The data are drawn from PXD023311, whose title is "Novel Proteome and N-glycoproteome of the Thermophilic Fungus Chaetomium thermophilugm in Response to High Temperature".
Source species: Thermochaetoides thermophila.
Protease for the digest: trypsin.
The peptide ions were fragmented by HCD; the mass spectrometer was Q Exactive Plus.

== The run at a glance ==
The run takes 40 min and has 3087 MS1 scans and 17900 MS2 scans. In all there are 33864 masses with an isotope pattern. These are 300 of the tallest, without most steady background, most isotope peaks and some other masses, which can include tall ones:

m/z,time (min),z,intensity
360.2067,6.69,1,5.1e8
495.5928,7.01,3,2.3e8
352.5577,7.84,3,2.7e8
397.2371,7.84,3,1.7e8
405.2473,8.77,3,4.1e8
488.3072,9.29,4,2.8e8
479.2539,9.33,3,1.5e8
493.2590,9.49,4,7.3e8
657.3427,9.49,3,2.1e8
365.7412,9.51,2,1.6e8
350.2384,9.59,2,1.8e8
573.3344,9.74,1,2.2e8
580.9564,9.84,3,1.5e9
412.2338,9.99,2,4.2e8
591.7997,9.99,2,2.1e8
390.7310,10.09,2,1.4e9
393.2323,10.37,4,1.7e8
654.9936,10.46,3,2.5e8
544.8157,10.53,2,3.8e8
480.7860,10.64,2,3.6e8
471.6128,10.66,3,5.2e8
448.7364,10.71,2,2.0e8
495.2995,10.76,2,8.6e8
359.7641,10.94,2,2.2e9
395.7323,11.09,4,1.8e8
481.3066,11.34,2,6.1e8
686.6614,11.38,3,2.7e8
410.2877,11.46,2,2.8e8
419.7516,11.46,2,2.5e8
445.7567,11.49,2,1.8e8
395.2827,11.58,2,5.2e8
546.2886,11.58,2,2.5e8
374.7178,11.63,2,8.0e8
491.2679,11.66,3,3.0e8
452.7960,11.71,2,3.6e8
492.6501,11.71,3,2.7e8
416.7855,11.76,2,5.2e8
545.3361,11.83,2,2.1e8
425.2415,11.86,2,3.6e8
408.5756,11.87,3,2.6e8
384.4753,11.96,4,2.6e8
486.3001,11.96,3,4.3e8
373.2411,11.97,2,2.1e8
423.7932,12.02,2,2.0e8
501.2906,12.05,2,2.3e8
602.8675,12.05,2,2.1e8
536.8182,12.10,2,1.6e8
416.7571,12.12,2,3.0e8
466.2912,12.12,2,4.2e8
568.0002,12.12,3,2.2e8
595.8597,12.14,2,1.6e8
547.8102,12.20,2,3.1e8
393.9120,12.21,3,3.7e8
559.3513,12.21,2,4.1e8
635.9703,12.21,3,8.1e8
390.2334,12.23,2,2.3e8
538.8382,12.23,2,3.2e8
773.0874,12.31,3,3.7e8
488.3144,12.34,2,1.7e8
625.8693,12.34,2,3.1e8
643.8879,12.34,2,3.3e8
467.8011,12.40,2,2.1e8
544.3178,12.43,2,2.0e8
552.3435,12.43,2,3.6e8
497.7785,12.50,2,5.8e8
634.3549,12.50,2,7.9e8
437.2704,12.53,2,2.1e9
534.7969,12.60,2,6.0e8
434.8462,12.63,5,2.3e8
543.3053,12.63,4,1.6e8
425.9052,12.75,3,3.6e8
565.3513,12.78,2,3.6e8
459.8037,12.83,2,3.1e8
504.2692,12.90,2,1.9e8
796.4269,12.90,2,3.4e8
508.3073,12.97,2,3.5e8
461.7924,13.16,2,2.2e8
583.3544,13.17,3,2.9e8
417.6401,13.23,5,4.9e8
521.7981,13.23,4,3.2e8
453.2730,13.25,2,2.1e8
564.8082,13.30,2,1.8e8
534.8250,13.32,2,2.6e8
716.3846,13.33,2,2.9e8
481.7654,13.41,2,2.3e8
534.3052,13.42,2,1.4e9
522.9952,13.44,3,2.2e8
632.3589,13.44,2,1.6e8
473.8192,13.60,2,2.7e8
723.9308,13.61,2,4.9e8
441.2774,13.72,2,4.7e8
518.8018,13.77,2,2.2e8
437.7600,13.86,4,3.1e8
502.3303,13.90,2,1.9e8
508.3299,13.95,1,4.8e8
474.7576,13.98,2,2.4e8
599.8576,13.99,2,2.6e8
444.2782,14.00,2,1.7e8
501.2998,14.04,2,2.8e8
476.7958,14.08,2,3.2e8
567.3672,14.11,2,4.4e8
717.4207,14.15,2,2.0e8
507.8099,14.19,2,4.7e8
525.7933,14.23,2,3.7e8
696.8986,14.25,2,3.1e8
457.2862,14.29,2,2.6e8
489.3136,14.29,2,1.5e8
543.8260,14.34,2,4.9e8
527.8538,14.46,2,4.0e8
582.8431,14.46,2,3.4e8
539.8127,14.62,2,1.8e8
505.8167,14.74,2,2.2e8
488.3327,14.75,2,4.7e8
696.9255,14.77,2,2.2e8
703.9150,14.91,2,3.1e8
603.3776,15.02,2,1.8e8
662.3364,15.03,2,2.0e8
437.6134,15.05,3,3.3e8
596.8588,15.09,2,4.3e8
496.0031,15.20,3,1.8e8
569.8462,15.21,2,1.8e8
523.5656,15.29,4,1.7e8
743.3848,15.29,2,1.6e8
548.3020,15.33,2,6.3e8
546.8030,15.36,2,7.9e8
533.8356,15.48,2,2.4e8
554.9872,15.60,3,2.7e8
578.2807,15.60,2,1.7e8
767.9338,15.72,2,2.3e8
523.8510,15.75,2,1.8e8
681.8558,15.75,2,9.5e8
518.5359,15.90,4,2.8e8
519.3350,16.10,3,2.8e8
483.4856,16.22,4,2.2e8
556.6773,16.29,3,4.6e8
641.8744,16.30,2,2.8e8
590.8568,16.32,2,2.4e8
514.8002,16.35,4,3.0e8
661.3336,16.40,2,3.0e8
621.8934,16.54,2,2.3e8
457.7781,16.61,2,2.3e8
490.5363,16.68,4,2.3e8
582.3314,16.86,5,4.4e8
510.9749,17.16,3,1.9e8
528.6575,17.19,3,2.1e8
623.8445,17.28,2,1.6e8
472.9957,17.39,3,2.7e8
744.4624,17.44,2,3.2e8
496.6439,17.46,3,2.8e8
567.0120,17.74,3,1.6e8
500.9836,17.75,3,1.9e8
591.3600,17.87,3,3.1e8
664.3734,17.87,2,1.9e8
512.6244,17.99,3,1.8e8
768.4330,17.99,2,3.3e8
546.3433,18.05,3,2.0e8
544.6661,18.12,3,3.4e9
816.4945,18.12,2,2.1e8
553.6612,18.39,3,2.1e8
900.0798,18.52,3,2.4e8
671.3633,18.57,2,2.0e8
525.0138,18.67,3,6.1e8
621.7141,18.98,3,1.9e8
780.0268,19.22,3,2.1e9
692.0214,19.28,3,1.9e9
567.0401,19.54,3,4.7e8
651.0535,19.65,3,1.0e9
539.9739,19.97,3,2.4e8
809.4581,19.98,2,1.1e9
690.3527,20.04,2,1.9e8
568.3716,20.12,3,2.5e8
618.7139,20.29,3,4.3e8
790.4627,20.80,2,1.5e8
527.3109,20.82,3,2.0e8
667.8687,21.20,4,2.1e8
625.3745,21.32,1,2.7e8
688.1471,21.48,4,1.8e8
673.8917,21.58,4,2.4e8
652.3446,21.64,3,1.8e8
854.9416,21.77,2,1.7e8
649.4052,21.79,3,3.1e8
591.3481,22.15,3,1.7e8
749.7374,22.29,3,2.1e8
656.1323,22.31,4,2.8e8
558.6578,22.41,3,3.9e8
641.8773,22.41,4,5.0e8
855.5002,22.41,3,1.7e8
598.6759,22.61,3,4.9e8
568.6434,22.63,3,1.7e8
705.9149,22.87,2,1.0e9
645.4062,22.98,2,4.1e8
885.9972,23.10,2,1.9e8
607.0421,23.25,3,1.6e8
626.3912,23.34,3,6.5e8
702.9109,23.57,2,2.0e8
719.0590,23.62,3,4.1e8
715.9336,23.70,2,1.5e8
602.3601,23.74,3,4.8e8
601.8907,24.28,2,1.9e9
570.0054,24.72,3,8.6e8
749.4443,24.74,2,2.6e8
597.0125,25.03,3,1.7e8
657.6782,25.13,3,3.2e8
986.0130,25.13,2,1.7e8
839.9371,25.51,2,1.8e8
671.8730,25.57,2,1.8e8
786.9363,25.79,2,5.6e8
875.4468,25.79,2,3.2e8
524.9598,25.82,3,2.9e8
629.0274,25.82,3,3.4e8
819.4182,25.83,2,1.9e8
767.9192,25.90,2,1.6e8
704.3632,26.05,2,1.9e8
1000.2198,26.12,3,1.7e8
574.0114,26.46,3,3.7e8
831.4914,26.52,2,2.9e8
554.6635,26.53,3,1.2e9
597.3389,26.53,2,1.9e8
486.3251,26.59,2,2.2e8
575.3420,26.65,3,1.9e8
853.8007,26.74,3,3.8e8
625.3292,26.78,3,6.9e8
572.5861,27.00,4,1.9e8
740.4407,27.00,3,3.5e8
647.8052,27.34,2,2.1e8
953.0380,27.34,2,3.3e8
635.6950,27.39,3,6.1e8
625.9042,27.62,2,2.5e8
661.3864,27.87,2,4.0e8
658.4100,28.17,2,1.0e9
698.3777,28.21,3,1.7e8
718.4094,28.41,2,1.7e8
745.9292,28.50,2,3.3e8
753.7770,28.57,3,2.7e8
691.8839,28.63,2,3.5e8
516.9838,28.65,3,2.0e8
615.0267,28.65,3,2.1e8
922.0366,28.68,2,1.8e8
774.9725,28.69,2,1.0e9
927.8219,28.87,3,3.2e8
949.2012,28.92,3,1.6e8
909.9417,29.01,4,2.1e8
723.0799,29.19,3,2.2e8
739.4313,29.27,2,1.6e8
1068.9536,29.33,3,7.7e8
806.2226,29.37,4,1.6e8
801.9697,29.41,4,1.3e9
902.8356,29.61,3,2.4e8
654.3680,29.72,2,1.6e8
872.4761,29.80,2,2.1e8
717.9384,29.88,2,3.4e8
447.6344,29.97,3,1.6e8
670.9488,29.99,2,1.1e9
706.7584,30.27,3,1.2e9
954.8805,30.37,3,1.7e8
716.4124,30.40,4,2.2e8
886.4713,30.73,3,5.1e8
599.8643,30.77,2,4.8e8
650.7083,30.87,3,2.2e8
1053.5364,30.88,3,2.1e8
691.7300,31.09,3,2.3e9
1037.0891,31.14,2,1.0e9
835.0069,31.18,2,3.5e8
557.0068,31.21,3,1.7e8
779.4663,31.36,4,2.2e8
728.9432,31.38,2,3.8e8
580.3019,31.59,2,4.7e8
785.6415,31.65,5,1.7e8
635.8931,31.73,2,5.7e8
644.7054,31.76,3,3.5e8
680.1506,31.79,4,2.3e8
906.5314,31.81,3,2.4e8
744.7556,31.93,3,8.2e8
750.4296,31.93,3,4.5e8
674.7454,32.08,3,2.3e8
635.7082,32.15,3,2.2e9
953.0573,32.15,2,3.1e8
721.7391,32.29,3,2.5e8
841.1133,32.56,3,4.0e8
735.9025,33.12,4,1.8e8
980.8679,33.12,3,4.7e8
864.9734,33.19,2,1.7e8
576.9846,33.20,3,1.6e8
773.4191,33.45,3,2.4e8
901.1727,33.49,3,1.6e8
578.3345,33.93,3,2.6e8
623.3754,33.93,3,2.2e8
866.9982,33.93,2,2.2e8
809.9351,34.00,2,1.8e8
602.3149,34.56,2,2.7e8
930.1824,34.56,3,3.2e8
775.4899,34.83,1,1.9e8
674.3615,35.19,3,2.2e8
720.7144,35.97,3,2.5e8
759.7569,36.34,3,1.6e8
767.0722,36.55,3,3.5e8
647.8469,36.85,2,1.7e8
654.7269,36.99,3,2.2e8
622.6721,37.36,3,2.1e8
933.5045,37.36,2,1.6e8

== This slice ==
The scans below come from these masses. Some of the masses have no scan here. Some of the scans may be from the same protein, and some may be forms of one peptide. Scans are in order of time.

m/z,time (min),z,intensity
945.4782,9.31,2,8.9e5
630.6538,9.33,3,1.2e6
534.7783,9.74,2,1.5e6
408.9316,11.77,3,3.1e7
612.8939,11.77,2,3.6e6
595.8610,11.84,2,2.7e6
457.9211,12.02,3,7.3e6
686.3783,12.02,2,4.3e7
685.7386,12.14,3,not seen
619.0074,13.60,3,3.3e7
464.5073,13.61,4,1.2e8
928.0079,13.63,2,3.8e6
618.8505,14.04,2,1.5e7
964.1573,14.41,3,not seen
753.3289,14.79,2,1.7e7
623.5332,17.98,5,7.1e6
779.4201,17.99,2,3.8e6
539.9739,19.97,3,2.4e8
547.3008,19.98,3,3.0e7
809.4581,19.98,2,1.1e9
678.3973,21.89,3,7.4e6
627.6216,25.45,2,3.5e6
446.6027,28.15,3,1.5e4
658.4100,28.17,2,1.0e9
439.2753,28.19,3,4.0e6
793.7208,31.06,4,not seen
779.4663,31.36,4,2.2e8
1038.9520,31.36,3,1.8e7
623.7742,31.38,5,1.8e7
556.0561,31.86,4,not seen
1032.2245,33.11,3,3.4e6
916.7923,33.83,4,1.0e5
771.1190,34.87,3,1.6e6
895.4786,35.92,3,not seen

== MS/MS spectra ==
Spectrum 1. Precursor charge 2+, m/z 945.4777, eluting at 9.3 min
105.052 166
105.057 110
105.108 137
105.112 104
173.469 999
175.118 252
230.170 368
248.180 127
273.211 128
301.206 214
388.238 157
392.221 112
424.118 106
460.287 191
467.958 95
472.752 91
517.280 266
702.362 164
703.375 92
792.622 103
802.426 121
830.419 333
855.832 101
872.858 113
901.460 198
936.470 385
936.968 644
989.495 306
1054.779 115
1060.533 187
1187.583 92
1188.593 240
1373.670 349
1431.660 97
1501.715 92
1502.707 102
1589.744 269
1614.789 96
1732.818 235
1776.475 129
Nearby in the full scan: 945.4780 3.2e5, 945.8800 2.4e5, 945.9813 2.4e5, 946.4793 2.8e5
Candidate peptides:
  [+229.1629]-ASEGQQAGTQNEALTR 99%
Assigned peaks: 175.12 (y1), 230.17 (tag ion), 273.21 (a1), 301.21 (b1), 388.24 (b2), 460.29 (y4), 517.28 (b3), 702.36 (b5), 703.38 (y6), 802.43 (a6), 830.42 (b6), 901.46 (b7), 936.47 (p-H2O++), 936.97 (p-NH3++), 989.50 (y9), 1060.53 (y10), 1187.58 (b10), 1188.59 (y11), 1373.67 (y13), 1501.72 (b13), 1502.71 (y14), 1589.74 (y15), 1614.79 (b14)

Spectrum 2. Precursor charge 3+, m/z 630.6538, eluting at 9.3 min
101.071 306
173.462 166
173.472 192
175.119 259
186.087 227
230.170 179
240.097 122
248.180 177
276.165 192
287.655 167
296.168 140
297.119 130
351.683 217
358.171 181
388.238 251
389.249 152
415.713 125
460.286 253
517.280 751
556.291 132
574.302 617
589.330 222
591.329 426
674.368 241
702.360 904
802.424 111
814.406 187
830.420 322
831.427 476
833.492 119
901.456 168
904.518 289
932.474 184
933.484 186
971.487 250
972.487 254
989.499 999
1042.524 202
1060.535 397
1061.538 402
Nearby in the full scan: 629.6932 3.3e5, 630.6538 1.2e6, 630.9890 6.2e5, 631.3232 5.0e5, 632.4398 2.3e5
Same neutral mass as scan 1, at another charge and at about the same time. Recurring here: scan 1's b3, b5, b6, b7, y1, y4, y9 and y10.
Candidate peptides:
  [+229.1629]-ASEGQQAGTQNEALTR 99%
Assigned peaks: 101.07 (imm. Q), 175.12 (y1), 186.09 (internal GQ), 230.17 (tag ion), 276.17 (y2), 358.17 (internal QAGT), 388.24 (b2), 389.25 (y3), 460.29 (y4), 517.28 (b3), 556.29 (b4-H2O), 574.30 (b4), 589.33 (y5), 674.37 (a5), 702.36 (b5), 802.42 (a6), 814.41 (y7-NH3), 830.42 (b6), 831.43 (y7), 901.46 (b7), 932.47 (y8), 933.48 (y8 iso1), 971.49 (y9-H2O), 972.49 (y9-H2O iso1), 989.50 (y9), 1042.52 (y10-H2O), 1060.54 (y10), 1061.54 (y10 iso1)

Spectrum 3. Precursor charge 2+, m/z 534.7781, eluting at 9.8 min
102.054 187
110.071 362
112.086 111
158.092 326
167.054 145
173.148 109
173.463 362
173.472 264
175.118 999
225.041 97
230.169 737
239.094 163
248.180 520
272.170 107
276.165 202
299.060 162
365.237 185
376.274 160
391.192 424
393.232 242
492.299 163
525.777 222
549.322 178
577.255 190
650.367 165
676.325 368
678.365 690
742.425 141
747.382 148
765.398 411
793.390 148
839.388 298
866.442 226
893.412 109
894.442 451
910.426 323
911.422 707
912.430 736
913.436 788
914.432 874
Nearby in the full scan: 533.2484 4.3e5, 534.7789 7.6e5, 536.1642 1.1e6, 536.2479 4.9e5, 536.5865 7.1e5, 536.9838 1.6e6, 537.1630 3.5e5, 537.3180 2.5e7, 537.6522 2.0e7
Candidate peptides:
  [+229.1629]-YVGESER 99%
Assigned peaks: 102.05 (imm. E), 112.09 (imm. R-NH3), 158.09 (y1-NH3), 175.12 (y1), 230.17 (tag ion), 365.24 (a1), 391.19 (y3), 393.23 (b1), 492.30 (b2), 525.78 (p-H2O++), 549.32 (b3), 577.26 (y5), 650.37 (a4), 676.33 (y6), 678.37 (b4), 747.38 (b5-H2O), 765.40 (b5), 866.44 (a6), 894.44 (b6)

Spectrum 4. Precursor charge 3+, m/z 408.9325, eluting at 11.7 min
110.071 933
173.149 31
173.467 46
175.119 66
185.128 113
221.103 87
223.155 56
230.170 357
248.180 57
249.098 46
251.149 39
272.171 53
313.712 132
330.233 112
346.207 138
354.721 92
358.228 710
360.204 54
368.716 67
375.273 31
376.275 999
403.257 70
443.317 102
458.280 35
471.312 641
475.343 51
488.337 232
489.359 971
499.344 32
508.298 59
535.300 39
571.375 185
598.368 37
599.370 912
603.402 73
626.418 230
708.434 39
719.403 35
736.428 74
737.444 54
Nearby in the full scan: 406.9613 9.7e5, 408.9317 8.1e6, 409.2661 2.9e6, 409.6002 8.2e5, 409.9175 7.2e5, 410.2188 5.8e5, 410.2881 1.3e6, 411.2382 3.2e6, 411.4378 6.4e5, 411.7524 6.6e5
Candidate peptides:
  [+229.1629]-QHAAVLK[+229.1629] 45%
Assigned peaks: 110.07 (imm. H), 230.17 (tag ion), 330.23 (y4++), 358.23 (b1), 360.20 (b5-NH3++), 368.72 (b5++), 376.28 (y1), 403.26 (p-NH3+++), 489.36 (y2), 708.43 (a5), 719.40 (b5-NH3), 736.43 (b5)

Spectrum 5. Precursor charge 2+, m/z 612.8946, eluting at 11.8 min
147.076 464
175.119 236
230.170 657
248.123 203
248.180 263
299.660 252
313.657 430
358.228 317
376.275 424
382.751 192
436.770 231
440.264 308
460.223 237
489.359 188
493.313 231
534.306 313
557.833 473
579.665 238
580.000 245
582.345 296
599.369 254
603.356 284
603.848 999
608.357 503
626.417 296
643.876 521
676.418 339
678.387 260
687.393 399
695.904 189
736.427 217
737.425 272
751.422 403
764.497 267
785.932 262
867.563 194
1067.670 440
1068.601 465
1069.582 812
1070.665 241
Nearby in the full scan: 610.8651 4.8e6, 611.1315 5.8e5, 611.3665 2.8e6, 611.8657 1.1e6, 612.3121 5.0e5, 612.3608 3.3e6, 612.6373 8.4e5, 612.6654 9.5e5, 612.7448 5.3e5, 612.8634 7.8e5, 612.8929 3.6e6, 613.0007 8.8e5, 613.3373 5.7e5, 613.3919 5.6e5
Candidate peptides:
  [+229.1629]-QHAAVLK[+229.1629] 35%
Assigned peaks: 230.17 (tag ion), 358.23 (b1), 376.28 (y1), 489.36 (y2), 736.43 (b5), 867.56 (y6)

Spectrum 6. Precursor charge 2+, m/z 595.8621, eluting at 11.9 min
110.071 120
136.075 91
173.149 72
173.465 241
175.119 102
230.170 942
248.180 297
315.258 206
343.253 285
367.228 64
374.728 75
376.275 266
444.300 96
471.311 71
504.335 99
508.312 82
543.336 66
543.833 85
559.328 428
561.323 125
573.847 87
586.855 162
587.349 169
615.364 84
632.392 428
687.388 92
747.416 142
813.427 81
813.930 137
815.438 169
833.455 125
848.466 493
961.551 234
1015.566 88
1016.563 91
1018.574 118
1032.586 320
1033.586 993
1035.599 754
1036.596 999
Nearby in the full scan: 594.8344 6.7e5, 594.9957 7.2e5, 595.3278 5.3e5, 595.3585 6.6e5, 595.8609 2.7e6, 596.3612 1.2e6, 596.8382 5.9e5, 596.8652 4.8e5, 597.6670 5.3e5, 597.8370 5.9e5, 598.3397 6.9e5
Candidate peptides:
  [+229.1629]-ITDANAK[+229.1629] 55%
Assigned peaks: 230.17 (tag ion), 315.26 (a1), 343.25 (b1), 376.28 (y1), 444.30 (b2), 559.33 (b3), 586.86 (p-H2O++), 587.35 (p-NH3++), 615.36 (y4-NH3), 632.39 (y4), 747.42 (y5), 815.44 (b6), 848.47 (y6)

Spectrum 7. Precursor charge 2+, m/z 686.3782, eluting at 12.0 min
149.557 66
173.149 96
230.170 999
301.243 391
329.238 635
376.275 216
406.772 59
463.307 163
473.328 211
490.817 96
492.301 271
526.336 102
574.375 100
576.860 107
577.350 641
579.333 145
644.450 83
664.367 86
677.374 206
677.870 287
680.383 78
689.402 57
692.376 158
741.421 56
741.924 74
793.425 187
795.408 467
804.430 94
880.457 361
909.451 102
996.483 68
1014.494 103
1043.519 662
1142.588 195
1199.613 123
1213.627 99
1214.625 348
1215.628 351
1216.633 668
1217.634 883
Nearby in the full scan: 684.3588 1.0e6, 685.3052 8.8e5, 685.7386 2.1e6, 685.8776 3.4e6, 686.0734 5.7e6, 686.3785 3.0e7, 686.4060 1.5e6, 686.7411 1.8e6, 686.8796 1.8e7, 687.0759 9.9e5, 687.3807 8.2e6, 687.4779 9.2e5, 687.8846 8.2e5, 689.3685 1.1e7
Candidate peptides:
  [+229.1629]-VYSTDNSK[+229.1629] 99%
Assigned peaks: 230.17 (tag ion), 301.24 (a1), 329.24 (b1), 376.28 (y1), 463.31 (y2), 492.30 (b2), 577.35 (y3), 579.33 (b3), 677.37 (p-H2O++), 677.87 (p-NH3++), 680.38 (b4), 692.38 (y4), 793.43 (y5), 795.41 (b5), 880.46 (y6), 909.45 (b6), 996.48 (b7), 1043.52 (y7)

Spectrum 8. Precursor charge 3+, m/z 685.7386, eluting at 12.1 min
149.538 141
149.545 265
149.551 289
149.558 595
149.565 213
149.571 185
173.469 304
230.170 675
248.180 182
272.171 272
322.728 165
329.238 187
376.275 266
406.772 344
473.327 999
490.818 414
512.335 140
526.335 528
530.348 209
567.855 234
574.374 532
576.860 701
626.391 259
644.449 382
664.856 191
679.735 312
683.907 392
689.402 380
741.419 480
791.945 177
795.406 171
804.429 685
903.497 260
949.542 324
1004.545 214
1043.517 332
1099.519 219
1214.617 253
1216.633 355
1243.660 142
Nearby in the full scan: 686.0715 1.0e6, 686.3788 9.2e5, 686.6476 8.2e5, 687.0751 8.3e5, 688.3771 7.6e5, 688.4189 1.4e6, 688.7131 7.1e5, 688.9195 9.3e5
Candidate peptides: unidentified

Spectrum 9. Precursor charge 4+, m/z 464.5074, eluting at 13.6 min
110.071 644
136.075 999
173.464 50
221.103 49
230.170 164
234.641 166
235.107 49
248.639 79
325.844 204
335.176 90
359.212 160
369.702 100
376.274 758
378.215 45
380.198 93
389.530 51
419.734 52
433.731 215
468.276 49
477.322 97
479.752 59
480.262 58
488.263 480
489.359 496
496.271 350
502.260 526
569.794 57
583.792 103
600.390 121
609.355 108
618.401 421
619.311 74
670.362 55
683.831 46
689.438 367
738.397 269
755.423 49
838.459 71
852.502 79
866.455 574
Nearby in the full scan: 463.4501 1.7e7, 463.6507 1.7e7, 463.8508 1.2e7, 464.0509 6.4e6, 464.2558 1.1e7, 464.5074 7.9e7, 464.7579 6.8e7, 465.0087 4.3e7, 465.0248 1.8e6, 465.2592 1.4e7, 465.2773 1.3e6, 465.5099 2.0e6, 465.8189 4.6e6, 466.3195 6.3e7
Candidate peptides:
  [+229.1629]-EHLEQHYAELK[+229.1629] 99%
Assigned peaks: 110.07 (imm. H), 136.08 (imm. Y), 230.17 (tag ion), 235.11 (internal YA), 248.64 (b2++), 335.18 (b6+++), 359.21 (b1), 369.70 (b4++), 376.27 (y1), 389.53 (b7+++), 433.73 (b5++), 468.28 (a2), 489.36 (y2), 496.27 (b2), 502.26 (b6++), 583.79 (b7++), 600.39 (y3-H2O), 609.36 (b3), 618.40 (y3), 619.31 (b8++), 683.83 (b9++), 689.44 (y4), 738.40 (b4), 838.46 (a5), 852.50 (y5), 866.46 (b5)

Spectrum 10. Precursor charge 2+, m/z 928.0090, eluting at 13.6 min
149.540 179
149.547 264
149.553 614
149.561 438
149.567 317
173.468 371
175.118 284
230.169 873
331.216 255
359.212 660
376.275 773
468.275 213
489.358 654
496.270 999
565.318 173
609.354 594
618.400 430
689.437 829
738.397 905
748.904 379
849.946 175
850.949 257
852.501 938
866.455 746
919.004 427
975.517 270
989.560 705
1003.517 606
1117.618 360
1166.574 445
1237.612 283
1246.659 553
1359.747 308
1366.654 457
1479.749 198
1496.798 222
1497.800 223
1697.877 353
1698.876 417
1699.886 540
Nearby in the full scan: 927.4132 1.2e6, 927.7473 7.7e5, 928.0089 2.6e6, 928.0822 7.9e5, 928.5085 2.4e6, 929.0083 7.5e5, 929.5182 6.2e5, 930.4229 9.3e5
The same neutral mass as scan 9, at another charge and at about the same time. The peaks in common include scan 9's b3, b4, b5, y1, y2, y3, y4 and y5.
Candidate peptides:
  [+229.1629]-EHLEQHYAELK[+229.1629] 99%
Assigned peaks: 230.17 (tag ion), 331.22 (a1), 359.21 (b1), 376.28 (y1), 468.28 (a2), 489.36 (y2), 496.27 (b2), 609.35 (b3), 618.40 (y3), 689.44 (y4), 738.40 (b4), 748.90 (y10++), 852.50 (y5), 866.46 (b5), 919.00 (p-H2O++), 975.52 (a6), 989.56 (y6), 1003.52 (b6), 1117.62 (y7), 1166.57 (b7), 1237.61 (b8), 1246.66 (y8), 1359.75 (y9), 1366.65 (b9), 1479.75 (b10), 1496.80 (y10), 1497.80 (y10 iso1)

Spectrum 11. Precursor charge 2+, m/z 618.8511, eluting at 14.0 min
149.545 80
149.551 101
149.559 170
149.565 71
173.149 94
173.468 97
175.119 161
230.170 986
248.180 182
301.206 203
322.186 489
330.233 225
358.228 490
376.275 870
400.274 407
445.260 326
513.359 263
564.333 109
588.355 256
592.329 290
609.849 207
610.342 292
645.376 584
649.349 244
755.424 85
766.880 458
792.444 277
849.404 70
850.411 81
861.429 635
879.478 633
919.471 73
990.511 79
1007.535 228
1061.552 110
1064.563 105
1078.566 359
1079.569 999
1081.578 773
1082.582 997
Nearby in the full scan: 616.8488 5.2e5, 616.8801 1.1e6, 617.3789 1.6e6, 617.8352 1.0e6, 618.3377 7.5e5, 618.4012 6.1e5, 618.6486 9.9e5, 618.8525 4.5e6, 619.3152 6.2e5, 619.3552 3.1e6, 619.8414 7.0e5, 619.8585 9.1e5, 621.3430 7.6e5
Candidate peptides:
  [+229.1629]-QSFGPDK[+229.1629] 99%
Assigned peaks: 230.17 (tag ion), 330.23 (a1), 358.23 (b1), 376.28 (y1), 445.26 (b2), 564.33 (a3), 588.36 (y3), 592.33 (b3), 609.85 (p-H2O++), 610.34 (p-NH3++), 645.38 (y4), 649.35 (b4), 792.44 (y5), 861.43 (b6), 879.48 (y6)

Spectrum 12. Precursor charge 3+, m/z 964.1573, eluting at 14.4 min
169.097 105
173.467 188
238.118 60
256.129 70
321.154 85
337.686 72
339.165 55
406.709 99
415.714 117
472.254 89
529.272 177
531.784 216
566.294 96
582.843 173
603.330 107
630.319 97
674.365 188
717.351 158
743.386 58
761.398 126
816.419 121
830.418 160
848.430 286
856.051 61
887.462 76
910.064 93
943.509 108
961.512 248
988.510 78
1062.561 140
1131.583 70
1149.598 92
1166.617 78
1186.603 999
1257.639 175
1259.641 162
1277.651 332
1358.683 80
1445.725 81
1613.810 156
Candidate peptides:
  [+229.1629]-NSTAASSITSQPASTAPTTAVSTPAGER 99%
Assigned peaks: 169.10 (internal PA), 238.12 (internal PAS-H2O), 256.13 (internal PAS), 529.27 (y5), 603.33 (b4), 630.32 (y6), 674.37 (b5), 717.35 (y7), 743.39 (b6-H2O), 761.40 (b6), 816.42 (y8), 830.42 (b7-H2O), 848.43 (b7), 887.46 (y9), 943.51 (b8-H2O), 961.51 (b8), 988.51 (y10), 1062.56 (b9), 1131.58 (b10-H2O), 1149.60 (b10), 1186.60 (y12), 1257.64 (y13), 1259.64 (b11-H2O), 1277.65 (b11), 1358.68 (y14), 1445.73 (p++), 1613.81 (y17)

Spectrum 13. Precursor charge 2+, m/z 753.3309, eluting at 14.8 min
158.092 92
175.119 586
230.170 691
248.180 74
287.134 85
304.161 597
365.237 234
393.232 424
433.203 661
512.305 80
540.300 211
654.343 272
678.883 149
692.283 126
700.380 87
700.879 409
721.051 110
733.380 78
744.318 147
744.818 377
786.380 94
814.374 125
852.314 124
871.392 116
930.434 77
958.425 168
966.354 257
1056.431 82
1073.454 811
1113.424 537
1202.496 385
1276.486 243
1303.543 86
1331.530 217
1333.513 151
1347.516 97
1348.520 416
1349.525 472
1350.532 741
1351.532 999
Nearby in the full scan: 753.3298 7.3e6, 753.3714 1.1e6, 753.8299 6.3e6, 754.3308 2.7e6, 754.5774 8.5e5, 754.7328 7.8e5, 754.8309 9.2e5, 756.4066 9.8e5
Candidate peptides:
  [+229.1629]-YFNC[+57.0215]GSDEER 99%
Assigned peaks: 158.09 (y1-NH3), 175.12 (y1), 230.17 (tag ion), 287.13 (y2-NH3), 304.16 (y2), 365.24 (a1), 393.23 (b1), 433.20 (y3), 512.31 (a2), 540.30 (b2), 654.34 (b3), 692.28 (y6), 744.32 (p-H2O++), 744.82 (p-NH3++), 786.38 (a4), 814.37 (b4), 852.31 (y7), 871.39 (b5), 930.43 (a6), 958.43 (b6), 966.35 (y8), 1056.43 (b7-NH3), 1073.45 (b7), 1113.42 (y9), 1202.50 (b8), 1303.54 (a9), 1331.53 (b9)

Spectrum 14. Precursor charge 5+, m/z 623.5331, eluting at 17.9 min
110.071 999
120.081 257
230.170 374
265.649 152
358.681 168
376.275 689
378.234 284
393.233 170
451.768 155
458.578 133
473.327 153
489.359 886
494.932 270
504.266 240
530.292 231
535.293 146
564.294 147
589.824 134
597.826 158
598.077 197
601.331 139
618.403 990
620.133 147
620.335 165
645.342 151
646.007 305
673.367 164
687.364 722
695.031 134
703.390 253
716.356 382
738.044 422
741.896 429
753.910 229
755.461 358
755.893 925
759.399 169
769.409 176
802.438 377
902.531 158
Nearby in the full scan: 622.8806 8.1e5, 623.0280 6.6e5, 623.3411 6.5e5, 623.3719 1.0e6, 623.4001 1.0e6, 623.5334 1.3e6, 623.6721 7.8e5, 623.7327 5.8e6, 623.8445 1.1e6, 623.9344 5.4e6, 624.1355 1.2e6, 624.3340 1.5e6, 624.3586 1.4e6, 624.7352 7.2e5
Candidate peptides:
  [+229.1629]-YHAN[+0.9840]GNK[+229.1629]EHPTVQFEFHEIK[+229.1629] 98%
Assigned peaks: 110.07 (imm. H), 120.08 (imm. F), 230.17 (tag ion), 265.65 (b2++), 358.68 (b4++), 376.28 (y1), 378.23 (y4++), 393.23 (b1), 451.77 (y5++), 458.58 (b8+++), 489.36 (y2), 504.27 (b9+++), 530.29 (b2), 535.29 (y11+++), 589.82 (y7++), 601.33 (b3), 618.40 (y3), 620.13 (p-NH3^5), 620.34 (p-NH3^5 iso1), 645.34 (y8-NH3++), 646.01 (b13+++), 687.36 (b8++), 695.03 (b14+++), 703.39 (y9++), 716.36 (b4), 738.04 (b15+++), 753.91 (y10++), 755.46 (y4), 755.89 (b9++), 802.44 (y11++), 902.53 (y5)

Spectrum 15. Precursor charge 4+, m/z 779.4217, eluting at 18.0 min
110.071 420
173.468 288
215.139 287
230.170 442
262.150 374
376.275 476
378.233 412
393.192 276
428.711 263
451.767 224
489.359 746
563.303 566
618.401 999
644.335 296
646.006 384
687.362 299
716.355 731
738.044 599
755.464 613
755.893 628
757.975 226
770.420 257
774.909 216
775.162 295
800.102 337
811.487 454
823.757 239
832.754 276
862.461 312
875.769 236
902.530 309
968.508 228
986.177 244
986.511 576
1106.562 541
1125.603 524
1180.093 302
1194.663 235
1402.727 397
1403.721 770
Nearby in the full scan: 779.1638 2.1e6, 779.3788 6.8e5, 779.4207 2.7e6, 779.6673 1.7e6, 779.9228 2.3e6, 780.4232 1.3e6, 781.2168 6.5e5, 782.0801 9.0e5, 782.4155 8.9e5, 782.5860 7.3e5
Candidate peptides:
  [+229.1629]-YHAN[+0.9840]GNK[+229.1629]EHPTVQFEFHEIK[+229.1629] at M+1 90%
Assigned peaks: 110.07 (imm. H), 230.17 (tag ion), 376.28 (y1), 378.23 (y4++), 451.77 (y5++), 489.36 (y2), 618.40 (y3), 646.01 (b13+++), 687.36 (b8++), 716.36 (b4), 738.04 (b15+++), 755.46 (y4), 755.89 (b9++), 774.91 (p-NH3++++), 775.16 (p-NH3++++ iso1), 800.10 (y16+++), 832.75 (b17+++), 862.46 (y12-NH3++), 875.77 (b18+++), 902.53 (y5), 968.51 (b13++), 1106.56 (b15++), 1180.09 (b16++)

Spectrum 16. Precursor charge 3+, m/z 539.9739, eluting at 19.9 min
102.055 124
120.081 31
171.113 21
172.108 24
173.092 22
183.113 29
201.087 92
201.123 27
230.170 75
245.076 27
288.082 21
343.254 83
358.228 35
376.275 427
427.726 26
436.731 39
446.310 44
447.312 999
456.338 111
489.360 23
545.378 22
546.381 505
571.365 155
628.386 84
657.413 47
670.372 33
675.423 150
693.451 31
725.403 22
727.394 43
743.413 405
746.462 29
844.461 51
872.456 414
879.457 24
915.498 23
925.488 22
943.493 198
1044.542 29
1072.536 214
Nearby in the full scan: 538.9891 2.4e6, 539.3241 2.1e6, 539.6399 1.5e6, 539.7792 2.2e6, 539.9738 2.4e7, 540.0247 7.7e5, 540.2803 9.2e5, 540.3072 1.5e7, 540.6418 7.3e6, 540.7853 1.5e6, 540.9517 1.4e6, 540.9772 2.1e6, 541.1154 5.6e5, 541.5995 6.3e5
Candidate peptides:
  [+229.1629]-IIDGDEAEVAK[+229.1629] 99%
Assigned peaks: 102.06 (imm. E), 171.11 (internal VA), 173.09 (internal EA-CO), 201.09 (internal EA), 230.17 (tag ion), 245.08 (internal DE), 288.08 (internal DGD), 343.25 (b1), 376.28 (y1), 447.31 (y2), 456.34 (b2), 546.38 (y3), 571.37 (b3), 628.39 (b4), 657.41 (y4-H2O), 675.42 (y4), 725.40 (b5-H2O), 743.41 (b5), 746.46 (y5), 844.46 (a6), 872.46 (b6), 915.50 (a7), 925.49 (b7-H2O), 943.49 (b7), 1044.54 (a8), 1072.54 (b8)

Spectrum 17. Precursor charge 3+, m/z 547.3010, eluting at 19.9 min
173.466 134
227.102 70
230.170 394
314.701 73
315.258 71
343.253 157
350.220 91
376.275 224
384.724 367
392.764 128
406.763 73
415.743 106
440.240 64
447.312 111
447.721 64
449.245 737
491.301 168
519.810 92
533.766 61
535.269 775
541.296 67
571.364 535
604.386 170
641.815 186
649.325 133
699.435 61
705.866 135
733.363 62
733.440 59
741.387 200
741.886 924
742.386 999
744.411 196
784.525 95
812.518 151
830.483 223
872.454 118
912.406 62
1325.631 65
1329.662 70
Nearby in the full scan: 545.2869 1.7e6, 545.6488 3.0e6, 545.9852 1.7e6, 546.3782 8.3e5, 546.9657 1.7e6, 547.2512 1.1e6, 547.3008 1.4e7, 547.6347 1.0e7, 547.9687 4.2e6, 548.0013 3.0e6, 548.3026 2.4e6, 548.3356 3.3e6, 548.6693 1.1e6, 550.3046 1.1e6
Candidate peptides: not identified

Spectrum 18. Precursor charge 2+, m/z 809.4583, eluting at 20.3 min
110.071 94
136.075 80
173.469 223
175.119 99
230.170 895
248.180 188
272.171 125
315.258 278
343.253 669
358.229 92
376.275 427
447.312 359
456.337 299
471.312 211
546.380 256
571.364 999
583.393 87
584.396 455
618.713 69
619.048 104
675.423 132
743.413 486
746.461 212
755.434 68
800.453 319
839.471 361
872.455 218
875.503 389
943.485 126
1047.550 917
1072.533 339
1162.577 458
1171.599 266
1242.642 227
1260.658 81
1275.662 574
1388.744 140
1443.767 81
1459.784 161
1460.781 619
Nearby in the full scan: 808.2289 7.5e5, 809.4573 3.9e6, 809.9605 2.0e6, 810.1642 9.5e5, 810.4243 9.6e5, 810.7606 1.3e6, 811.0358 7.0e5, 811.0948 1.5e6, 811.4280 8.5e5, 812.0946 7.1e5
The same neutral mass as scan 16, at another charge and at about the same time. Shared peaks include that scan's b6, b7, b8, y1, y2, y3, y4 and y5.
Candidate peptides:
  [+229.1629]-IIDGDEAEVAK[+229.1629] 99%
Assigned peaks: 230.17 (tag ion), 315.26 (a1), 343.25 (b1), 376.28 (y1), 447.31 (y2), 456.34 (b2), 546.38 (y3), 571.36 (b3), 675.42 (y4), 743.41 (b5), 746.46 (y5), 800.45 (p-H2O++), 872.46 (b6), 875.50 (y6), 943.49 (b7), 1047.55 (y8), 1072.53 (b8), 1162.58 (y9), 1171.60 (b9), 1242.64 (b10), 1275.66 (y10)

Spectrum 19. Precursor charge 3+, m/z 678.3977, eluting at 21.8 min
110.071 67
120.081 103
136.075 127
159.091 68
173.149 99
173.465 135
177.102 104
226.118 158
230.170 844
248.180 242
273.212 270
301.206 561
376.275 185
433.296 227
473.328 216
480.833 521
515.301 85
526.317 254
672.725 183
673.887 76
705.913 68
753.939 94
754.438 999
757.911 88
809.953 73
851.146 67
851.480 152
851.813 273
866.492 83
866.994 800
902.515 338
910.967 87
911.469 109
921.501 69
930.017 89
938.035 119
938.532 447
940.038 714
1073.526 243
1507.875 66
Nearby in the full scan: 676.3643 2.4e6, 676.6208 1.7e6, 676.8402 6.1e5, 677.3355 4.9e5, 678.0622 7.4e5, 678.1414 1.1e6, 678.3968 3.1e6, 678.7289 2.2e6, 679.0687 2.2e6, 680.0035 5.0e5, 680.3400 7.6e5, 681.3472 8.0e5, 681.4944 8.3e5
Candidate peptides: unidentified

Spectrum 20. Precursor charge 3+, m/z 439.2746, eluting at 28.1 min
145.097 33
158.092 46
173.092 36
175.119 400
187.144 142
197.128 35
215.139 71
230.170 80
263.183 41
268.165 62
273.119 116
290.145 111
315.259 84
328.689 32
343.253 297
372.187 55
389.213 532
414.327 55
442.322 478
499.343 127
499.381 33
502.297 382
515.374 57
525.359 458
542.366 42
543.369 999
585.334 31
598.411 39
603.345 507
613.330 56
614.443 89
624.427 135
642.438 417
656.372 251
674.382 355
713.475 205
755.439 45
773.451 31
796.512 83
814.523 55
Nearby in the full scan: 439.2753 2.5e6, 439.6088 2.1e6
Candidate peptides:
  [+229.1629]-LVTVATLVDR 99%
Assigned peaks: 145.10 (internal AT-CO), 158.09 (y1-NH3), 173.09 (internal AT), 175.12 (y1), 187.14 (internal TL-CO), 197.13 (internal TL-H2O), 215.14 (internal TL), 230.17 (tag ion), 273.12 (y2-NH3), 290.15 (y2), 315.26 (a1), 328.69 (y6-H2O++), 343.25 (b1), 372.19 (y3-NH3), 389.21 (y3), 414.33 (a2), 442.32 (b2), 502.30 (y4), 515.37 (a3), 525.36 (b3-H2O), 543.37 (b3), 585.33 (y5-H2O), 603.35 (y5), 614.44 (a4), 624.43 (b4-H2O), 642.44 (b4), 656.37 (y6-H2O), 674.38 (y6), 713.48 (b5), 755.44 (y7-H2O), 773.45 (y7), 796.51 (b6-H2O), 814.52 (b6)

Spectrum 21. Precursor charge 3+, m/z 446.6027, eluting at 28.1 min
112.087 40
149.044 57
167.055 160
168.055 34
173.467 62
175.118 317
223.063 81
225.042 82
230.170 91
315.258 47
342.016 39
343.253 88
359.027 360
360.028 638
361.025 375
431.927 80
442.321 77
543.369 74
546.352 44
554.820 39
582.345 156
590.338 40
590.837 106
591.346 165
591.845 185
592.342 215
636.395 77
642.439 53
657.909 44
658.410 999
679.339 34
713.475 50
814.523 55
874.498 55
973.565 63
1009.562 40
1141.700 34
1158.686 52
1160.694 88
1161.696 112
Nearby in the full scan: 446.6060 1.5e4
Candidate peptides:
  [+229.1629]-LVTVATLVDR with a sodium ion in place of a proton (+21.982 Da); the site is not settled 40%
Assigned peaks: 112.09 (imm. R-NH3), 175.12 (y1), 230.17 (tag ion), 315.26 (a1), 343.25 (b1), 442.32 (b2), 543.37 (b3), 642.44 (b4), 679.34 (y6-NH3), 713.48 (b5), 814.52 (b6)

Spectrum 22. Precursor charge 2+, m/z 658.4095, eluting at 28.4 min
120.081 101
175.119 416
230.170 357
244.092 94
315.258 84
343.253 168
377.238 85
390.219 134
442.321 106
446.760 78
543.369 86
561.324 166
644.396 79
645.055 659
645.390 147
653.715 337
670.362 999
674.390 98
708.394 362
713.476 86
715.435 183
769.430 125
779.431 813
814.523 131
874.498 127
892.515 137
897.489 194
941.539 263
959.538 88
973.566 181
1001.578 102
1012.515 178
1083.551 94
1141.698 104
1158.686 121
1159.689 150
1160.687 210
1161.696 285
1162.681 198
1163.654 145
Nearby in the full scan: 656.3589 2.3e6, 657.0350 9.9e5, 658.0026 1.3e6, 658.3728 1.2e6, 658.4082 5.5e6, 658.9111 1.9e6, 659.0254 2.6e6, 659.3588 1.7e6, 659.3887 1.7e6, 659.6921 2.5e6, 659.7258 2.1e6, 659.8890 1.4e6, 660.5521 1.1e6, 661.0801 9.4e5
Same neutral mass as scan 20, at another charge and at about the same time. Shared peaks include scan 20's b1, b2, b3, b5, b6 and y1.
Candidate peptides:
  [+229.1629]-LVTVATLVDR 99%
Assigned peaks: 175.12 (y1), 230.17 (tag ion), 315.26 (a1), 343.25 (b1), 442.32 (b2), 543.37 (b3), 713.48 (b5), 814.52 (b6), 874.50 (y8), 973.57 (y9), 1141.70 (b9)
Apparently also in the isolation window: [+229.1629]-M[+15.9949]LAFAIADGAVPNNIGR [z=3] - 561.32 (b3), 670.36 (y6), 708.39 (b4), 769.43 (y7), 779.43 (b5), 892.52 (b6), 897.49 (y9), 1012.52 (y10), 1083.55 (y11)

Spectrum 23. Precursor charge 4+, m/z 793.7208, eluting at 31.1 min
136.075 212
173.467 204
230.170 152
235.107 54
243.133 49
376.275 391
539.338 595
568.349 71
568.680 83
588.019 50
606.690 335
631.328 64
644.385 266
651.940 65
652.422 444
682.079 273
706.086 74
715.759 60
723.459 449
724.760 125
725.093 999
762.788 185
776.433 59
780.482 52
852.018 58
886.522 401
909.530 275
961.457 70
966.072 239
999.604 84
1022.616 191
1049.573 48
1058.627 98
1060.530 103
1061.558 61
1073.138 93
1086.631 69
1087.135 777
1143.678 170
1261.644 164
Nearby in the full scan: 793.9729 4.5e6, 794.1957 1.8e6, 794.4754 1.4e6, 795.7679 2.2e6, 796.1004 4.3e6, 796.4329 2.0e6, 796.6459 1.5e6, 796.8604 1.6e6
Candidate peptides:
  [+229.1629]-K[+229.1629]LTSK[+229.1629]PSTD[+57.0215]DLLEIYALYK[+229.1629] 40%
Assigned peaks: 136.08 (imm. Y), 230.17 (tag ion), 235.11 (internal YA), 243.13 (internal LE), 376.28 (y1), 539.34 (y2), 568.35 (b9+++), 568.68 (b9+++ iso1), 606.69 (b10+++), 644.39 (b11+++), 652.42 (y3), 682.08 (b12+++), 723.46 (y4), 725.09 (b13+++), 762.79 (b14+++), 852.02 (b9++), 886.52 (y5), 909.53 (b10++), 966.07 (b11++), 999.60 (y6), 1022.62 (b12++), 1087.14 (b13++), 1143.68 (b14++)

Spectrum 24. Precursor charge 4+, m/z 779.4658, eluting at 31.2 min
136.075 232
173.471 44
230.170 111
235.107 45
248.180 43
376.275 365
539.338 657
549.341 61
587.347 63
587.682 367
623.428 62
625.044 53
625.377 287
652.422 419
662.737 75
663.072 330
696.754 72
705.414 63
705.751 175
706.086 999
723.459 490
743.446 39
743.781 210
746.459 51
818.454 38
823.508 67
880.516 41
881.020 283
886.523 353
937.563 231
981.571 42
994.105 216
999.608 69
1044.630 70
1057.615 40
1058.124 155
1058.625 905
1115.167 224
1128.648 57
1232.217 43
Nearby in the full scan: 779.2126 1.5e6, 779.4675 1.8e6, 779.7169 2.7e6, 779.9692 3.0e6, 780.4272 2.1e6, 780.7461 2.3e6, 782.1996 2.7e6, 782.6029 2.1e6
Candidate peptides:
  [+229.1629]-K[+229.1629]LTSK[+229.1629]PSTDDLLEIYALYK[+229.1629] 99%
Assigned peaks: 136.08 (imm. Y), 230.17 (tag ion), 235.11 (internal YA), 376.28 (y1), 539.34 (y2), 549.34 (b9+++), 587.68 (b10+++), 623.43 (b5++), 625.38 (b11+++), 652.42 (y3), 663.07 (b12+++), 706.09 (b13+++), 723.46 (y4), 743.78 (b14+++), 823.51 (b9++), 881.02 (b10++), 886.52 (y5), 937.56 (b11++), 994.11 (b12++), 999.61 (y6), 1058.63 (b13++), 1115.17 (b14++), 1128.65 (y7), 1232.22 (b16++)

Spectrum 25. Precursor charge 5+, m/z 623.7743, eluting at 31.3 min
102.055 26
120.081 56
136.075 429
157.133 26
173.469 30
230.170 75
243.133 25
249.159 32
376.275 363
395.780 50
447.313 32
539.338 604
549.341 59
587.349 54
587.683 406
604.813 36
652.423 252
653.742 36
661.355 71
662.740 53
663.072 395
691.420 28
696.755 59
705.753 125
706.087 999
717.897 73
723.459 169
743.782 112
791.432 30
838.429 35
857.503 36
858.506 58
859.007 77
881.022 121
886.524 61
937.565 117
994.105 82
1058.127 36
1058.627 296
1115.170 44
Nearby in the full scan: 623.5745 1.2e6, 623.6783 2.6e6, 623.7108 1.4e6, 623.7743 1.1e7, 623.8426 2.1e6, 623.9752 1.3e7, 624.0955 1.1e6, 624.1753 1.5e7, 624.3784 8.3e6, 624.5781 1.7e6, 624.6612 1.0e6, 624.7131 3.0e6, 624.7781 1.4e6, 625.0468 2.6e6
The same neutral mass as scan 24, at another charge and at about the same time. Recurring here: that scan's b13+++, b14++, b14+++, y1, y2, y3, y4 and y5.
Candidate peptides:
  [+229.1629]-K[+229.1629]LTSK[+229.1629]PSTDDLLEIYALYK[+229.1629] 99%
Assigned peaks: 102.06 (imm. E), 136.08 (imm. Y), 230.17 (tag ion), 243.13 (internal LE), 376.28 (y1), 539.34 (y2), 549.34 (b9+++), 587.68 (b10+++), 652.42 (y3), 663.07 (b12+++), 706.09 (b13+++), 723.46 (y4), 743.78 (b14+++), 881.02 (b10++), 886.52 (y5), 937.57 (b11++), 994.11 (b12++), 1058.63 (b13++), 1115.17 (b14++)

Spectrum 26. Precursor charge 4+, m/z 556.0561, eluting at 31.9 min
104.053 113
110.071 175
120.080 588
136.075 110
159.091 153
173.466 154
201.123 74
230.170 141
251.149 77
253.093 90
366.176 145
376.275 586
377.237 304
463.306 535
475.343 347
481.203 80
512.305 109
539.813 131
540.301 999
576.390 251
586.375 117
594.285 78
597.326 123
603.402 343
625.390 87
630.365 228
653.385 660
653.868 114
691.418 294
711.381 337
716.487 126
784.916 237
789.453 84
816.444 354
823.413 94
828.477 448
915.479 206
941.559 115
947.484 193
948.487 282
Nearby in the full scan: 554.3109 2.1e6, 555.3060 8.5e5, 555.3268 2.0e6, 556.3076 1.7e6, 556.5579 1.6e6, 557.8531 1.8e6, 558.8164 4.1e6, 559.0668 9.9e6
Candidate peptides:
  [+229.1629]-FYIFDLDHLHDLSK[+229.1629] 99%
Assigned peaks: 110.07 (imm. H), 120.08 (imm. F), 136.08 (imm. Y), 201.12 (internal LS), 230.17 (tag ion), 251.15 (internal HL), 253.09 (internal DH), 366.18 (internal LDH), 376.28 (y1), 377.24 (b1), 463.31 (y2), 481.20 (internal DLDH), 512.31 (a2), 539.81 (y7++), 540.30 (b2), 576.39 (y3), 597.33 (y8++), 625.39 (a3), 653.39 (b3), 653.87 (y9++), 691.42 (y4), 711.38 (y10++), 784.92 (y11++), 823.41 (b11++), 828.48 (y5), 915.48 (b5), 941.56 (y6)

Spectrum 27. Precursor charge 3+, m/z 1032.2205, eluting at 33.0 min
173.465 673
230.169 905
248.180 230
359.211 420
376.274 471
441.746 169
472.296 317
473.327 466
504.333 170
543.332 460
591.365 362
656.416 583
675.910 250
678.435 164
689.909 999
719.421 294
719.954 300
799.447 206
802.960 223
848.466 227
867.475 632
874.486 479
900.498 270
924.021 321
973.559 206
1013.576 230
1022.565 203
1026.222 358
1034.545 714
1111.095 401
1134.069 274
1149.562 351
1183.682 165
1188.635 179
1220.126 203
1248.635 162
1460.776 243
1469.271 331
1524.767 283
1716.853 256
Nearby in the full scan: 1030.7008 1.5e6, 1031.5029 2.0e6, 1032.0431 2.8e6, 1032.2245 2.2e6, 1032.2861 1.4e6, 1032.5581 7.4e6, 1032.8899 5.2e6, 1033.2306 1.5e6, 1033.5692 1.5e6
Candidate peptides:
  [+229.1629]-EIALW[+31.9898]FK[+229.1629]PEELVDWEQSQK[+229.1629] 90%
Assigned peaks: 230.17 (tag ion), 359.21 (b1), 376.27 (y1), 472.30 (b2), 504.33 (y2), 543.33 (b3), 591.37 (y3), 656.42 (b4), 689.91 (b7++), 719.42 (y4), 802.96 (b9++), 848.47 (y5), 867.48 (b10++), 874.49 (b5), 924.02 (b11++), 973.56 (b12++), 1026.22 (p-H2O+++), 1034.55 (y6), 1111.10 (y14++), 1149.56 (y7), 1188.64 (b15++), 1220.13 (y15++), 1248.64 (y8), 1716.85 (y12)

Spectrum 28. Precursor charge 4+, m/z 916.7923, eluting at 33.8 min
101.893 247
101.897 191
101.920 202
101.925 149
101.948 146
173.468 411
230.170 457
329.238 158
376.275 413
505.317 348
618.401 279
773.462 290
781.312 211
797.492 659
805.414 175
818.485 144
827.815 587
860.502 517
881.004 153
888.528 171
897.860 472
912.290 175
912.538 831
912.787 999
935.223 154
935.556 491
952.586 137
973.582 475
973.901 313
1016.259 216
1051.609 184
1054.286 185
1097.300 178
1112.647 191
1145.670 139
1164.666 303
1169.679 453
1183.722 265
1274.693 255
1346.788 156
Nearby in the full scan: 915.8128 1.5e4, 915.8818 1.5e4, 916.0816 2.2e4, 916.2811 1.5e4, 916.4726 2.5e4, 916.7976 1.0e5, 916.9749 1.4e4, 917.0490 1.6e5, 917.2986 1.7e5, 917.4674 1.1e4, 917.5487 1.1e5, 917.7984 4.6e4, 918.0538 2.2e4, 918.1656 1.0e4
Candidate peptides:
  [+229.1629]-VQQYIGQLDK[+229.1629]ELSK[+229.1629]YPILNQIEK[+229.1629] 99%
Assigned peaks: 230.17 (tag ion), 329.24 (b1), 376.28 (y1), 505.32 (y2), 618.40 (y3), 773.46 (b14+++), 797.49 (y14+++), 827.82 (b15+++), 860.50 (y5), 881.00 (b11++), 897.86 (b17+++), 912.29 (p-H2O++++), 912.54 (p-NH3++++), 912.79 (p-NH3++++ iso1), 935.22 (y18+++), 935.56 (b18+++), 952.59 (y12++), 973.58 (y6), 1016.26 (b20+++), 1112.65 (y22+++), 1183.72 (y8), 1274.69 (b9), 1346.79 (y9)

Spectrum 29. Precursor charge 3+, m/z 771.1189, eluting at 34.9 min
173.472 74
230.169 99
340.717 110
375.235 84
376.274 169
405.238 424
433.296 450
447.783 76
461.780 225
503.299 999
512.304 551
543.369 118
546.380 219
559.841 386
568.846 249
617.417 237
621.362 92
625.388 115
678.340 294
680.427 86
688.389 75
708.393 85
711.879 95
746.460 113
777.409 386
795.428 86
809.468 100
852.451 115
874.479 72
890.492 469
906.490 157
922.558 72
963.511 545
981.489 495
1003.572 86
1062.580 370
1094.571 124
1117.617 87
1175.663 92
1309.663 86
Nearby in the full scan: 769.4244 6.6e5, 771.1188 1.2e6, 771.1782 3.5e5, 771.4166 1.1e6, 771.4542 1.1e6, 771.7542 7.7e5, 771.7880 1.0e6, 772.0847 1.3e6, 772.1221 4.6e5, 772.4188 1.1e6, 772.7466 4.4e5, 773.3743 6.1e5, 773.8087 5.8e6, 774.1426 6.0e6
Candidate peptides:
  [+229.1629]-SLIHEITLIVGC[+57.0215]EALGK[+229.1629] 99%
Assigned peaks: 230.17 (tag ion), 340.72 (b4++), 376.27 (y1), 405.24 (b5++), 433.30 (y2), 461.78 (b6++), 503.30 (b7-H2O++), 512.30 (b7++), 543.37 (b3), 546.38 (y3), 559.84 (b8-H2O++), 568.85 (b8++), 617.42 (y4), 625.39 (b9++), 680.43 (b4), 746.46 (y5), 809.47 (b5), 874.48 (b14-H2O++), 906.49 (y6), 922.56 (b6), 963.51 (y7), 1062.58 (y8), 1175.66 (y9)
Apparently also in the isolation window: [+229.1629]-FLMSSGELTNILVSTDVTR [z=3] - 375.24 (y3), 621.36 (b3), 678.34 (y6), 708.39 (b4), 777.41 (y7), 795.43 (b5), 852.45 (b6), 890.49 (y8), 981.49 (b7), 1003.57 (y9), 1094.57 (b8), 1117.62 (y10), 1309.66 (b10)

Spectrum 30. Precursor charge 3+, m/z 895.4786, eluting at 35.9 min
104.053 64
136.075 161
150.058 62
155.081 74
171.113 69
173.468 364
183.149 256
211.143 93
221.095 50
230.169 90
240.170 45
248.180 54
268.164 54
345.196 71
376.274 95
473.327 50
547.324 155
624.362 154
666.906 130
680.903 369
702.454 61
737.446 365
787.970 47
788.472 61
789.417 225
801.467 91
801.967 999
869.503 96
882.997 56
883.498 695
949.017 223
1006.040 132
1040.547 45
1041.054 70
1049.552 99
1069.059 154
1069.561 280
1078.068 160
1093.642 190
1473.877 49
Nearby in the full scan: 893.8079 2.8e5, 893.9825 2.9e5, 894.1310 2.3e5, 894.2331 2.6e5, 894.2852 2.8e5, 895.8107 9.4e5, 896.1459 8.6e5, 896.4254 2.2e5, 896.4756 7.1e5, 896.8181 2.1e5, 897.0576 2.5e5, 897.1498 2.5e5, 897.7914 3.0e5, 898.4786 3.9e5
Candidate peptides:
  [+229.1629]-DK[+229.1629]PFFPGLIEYMNSGPIVAM 99%
Assigned peaks: 104.05 (imm. M), 136.08 (imm. Y), 150.06 (y1), 155.08 (internal PG), 171.11 (internal GL), 183.15 (internal PI-CO), 211.14 (internal PI), 221.10 (y2), 230.17 (tag ion), 268.16 (internal PGL), 345.20 (b1), 547.32 (b5++), 624.36 (b7++), 680.90 (b8++), 702.45 (b2), 737.45 (b9++), 801.97 (b10++), 883.50 (b11++), 949.02 (b12++), 1006.04 (b13++), 1040.55 (b14-H2O++), 1041.05 (b14-H2O++ iso1), 1049.55 (b14++), 1069.06 (b15-H2O++), 1069.56 (b15-NH3++), 1078.07 (b15++), 1093.64 (b5), 1473.88 (b9)

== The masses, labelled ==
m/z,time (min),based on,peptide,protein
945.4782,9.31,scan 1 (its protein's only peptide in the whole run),[+229.1629]-ASEGQQAGTQNEALTR,Putative tropomyosin protein (G0S7E8) (rests on one peptide)
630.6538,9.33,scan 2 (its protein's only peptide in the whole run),[+229.1629]-ASEGQQAGTQNEALTR,Putative tropomyosin protein (G0S7E8) (rests on one peptide)
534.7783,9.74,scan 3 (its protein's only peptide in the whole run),[+229.1629]-YVGESER,AAA+ ATPase domain-containing protein (G0S595) (rests on one peptide)
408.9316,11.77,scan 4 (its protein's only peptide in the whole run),[+229.1629]-QHAAVLK[+229.1629] (only a guess),"phosphoserine transaminase (G0S7H2), if the peptide is right (rests on one peptide)"
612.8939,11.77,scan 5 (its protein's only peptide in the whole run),[+229.1629]-QHAAVLK[+229.1629] (only a guess),"phosphoserine transaminase (G0S7H2), if the peptide is right (rests on one peptide)"
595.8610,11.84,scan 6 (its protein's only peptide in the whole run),[+229.1629]-ITDANAK[+229.1629] (uncertain),"Ubiquitination network signaling protein (G0SH34), if the peptide is right (rests on one peptide)"
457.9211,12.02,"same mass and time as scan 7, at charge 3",[+229.1629]-VYSTDNSK[+229.1629],"1,3-beta-glucanosyltransferase (G0S6S8)"
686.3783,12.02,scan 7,[+229.1629]-VYSTDNSK[+229.1629],"1,3-beta-glucanosyltransferase (G0S6S8)"
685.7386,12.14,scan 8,unassigned,-
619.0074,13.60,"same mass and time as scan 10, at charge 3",[+229.1629]-EHLEQHYAELK[+229.1629],Nucleoside diphosphate kinase (G0SG41)
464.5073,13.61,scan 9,[+229.1629]-EHLEQHYAELK[+229.1629],Nucleoside diphosphate kinase (G0SG41)
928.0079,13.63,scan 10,[+229.1629]-EHLEQHYAELK[+229.1629],Nucleoside diphosphate kinase (G0SG41)
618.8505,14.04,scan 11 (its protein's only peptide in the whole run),[+229.1629]-QSFGPDK[+229.1629],Putative LAS seventeen-binding protein (G0S914) (rests on one peptide)
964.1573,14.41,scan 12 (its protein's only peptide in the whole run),[+229.1629]-NSTAASSITSQPASTAPTTAVSTPAGER,Uncharacterized protein (G0S9Q0) (rests on one peptide)
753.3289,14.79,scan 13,[+229.1629]-YFNC[+57.0215]GSDEER,"1,3-beta-glucanosyltransferase (G0S6S8)"
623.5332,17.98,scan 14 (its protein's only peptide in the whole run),[+229.1629]-YHAN[+0.9840]GNK[+229.1629]EHPTVQFEFHEIK[+229.1629],Major facilitator superfamily (MFS) profile domain-containing protein (G0SCI1) (rests on one peptide)
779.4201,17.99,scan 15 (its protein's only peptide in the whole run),[+229.1629]-YHAN[+0.9840]GNK[+229.1629]EHPTVQFEFHEIK[+229.1629] at M+1,Major facilitator superfamily (MFS) profile domain-containing protein (G0SCI1) (rests on one peptide)
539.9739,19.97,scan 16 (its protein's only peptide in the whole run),[+229.1629]-IIDGDEAEVAK[+229.1629],Major facilitator superfamily (MFS) profile domain-containing protein (G0SCI1) (rests on one peptide)
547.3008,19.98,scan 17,unassigned,-
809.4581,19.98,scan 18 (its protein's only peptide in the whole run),[+229.1629]-IIDGDEAEVAK[+229.1629],Major facilitator superfamily (MFS) profile domain-containing protein (G0SCI1) (rests on one peptide)
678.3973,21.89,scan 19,unassigned,-
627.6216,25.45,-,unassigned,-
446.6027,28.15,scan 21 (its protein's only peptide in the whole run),[+229.1629]-LVTVATLVDR with a sodium ion in place of a proton (+21.982 Da) (unlocalised) (only a guess),"40S ribosomal protein S25 (G0S1Y9), if the peptide is right (rests on one peptide)"
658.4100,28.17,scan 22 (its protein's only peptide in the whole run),[+229.1629]-LVTVATLVDR,40S ribosomal protein S25 (G0S1Y9) (rests on one peptide)
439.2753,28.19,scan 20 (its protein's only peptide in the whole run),[+229.1629]-LVTVATLVDR,40S ribosomal protein S25 (G0S1Y9) (rests on one peptide)
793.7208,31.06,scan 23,[+229.1629]-K[+229.1629]LTSK[+229.1629]PSTD[+57.0215]DLLEIYALYK[+229.1629] (only a guess),"Putative fatty acid binding protein (G0S8K5), if the peptide is right"
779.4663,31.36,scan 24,[+229.1629]-K[+229.1629]LTSK[+229.1629]PSTDDLLEIYALYK[+229.1629],Putative fatty acid binding protein (G0S8K5)
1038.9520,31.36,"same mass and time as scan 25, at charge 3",[+229.1629]-K[+229.1629]LTSK[+229.1629]PSTDDLLEIYALYK[+229.1629],Putative fatty acid binding protein (G0S8K5)
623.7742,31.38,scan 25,[+229.1629]-K[+229.1629]LTSK[+229.1629]PSTDDLLEIYALYK[+229.1629],Putative fatty acid binding protein (G0S8K5)
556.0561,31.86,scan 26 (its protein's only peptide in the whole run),[+229.1629]-FYIFDLDHLHDLSK[+229.1629],C-8 sterol isomerase (G0SE32) (rests on one peptide)
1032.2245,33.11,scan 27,[+229.1629]-EIALW[+31.9898]FK[+229.1629]PEELVDWEQSQK[+229.1629],Nucleoside diphosphate kinase (G0SG41)
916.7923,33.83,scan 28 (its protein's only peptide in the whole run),[+229.1629]-VQQYIGQLDK[+229.1629]ELSK[+229.1629]YPILNQIEK[+229.1629],Protein YOP1 (G0S7J1) (rests on one peptide)
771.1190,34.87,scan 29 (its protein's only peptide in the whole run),[+229.1629]-SLIHEITLIVGC[+57.0215]EALGK[+229.1629],uracil phosphoribosyltransferase (G0S6M2) (rests on one peptide)
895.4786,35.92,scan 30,[+229.1629]-DK[+229.1629]PFFPGLIEYMNSGPIVAM,Nucleoside diphosphate kinase (G0SG41)

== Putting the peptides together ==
- Scans 7 and 13: 2 peptides of 1,3-beta-glucanosyltransferase (CTHT_0035460, G0S6S8, Chaetomium thermophilum). These scans cover residues 91-98 and 216-225 of its 453 residues.
- Scans 9, 10, 27 and 30: 3 peptides of Nucleoside diphosphate kinase (CTHT_0064950, G0SG41, Chaetomium thermophilum). These scans cover residues 46-76 and 129-147 of its 152 residues.
- Scans 14, 15, 16 and 18: 2 peptides of Major facilitator superfamily (MFS) profile domain-containing protein (CTHT_0057310, G0SCI1, Chaetomium thermophilum). These scans cover residues 239-258 and 488-498 of its 512 residues.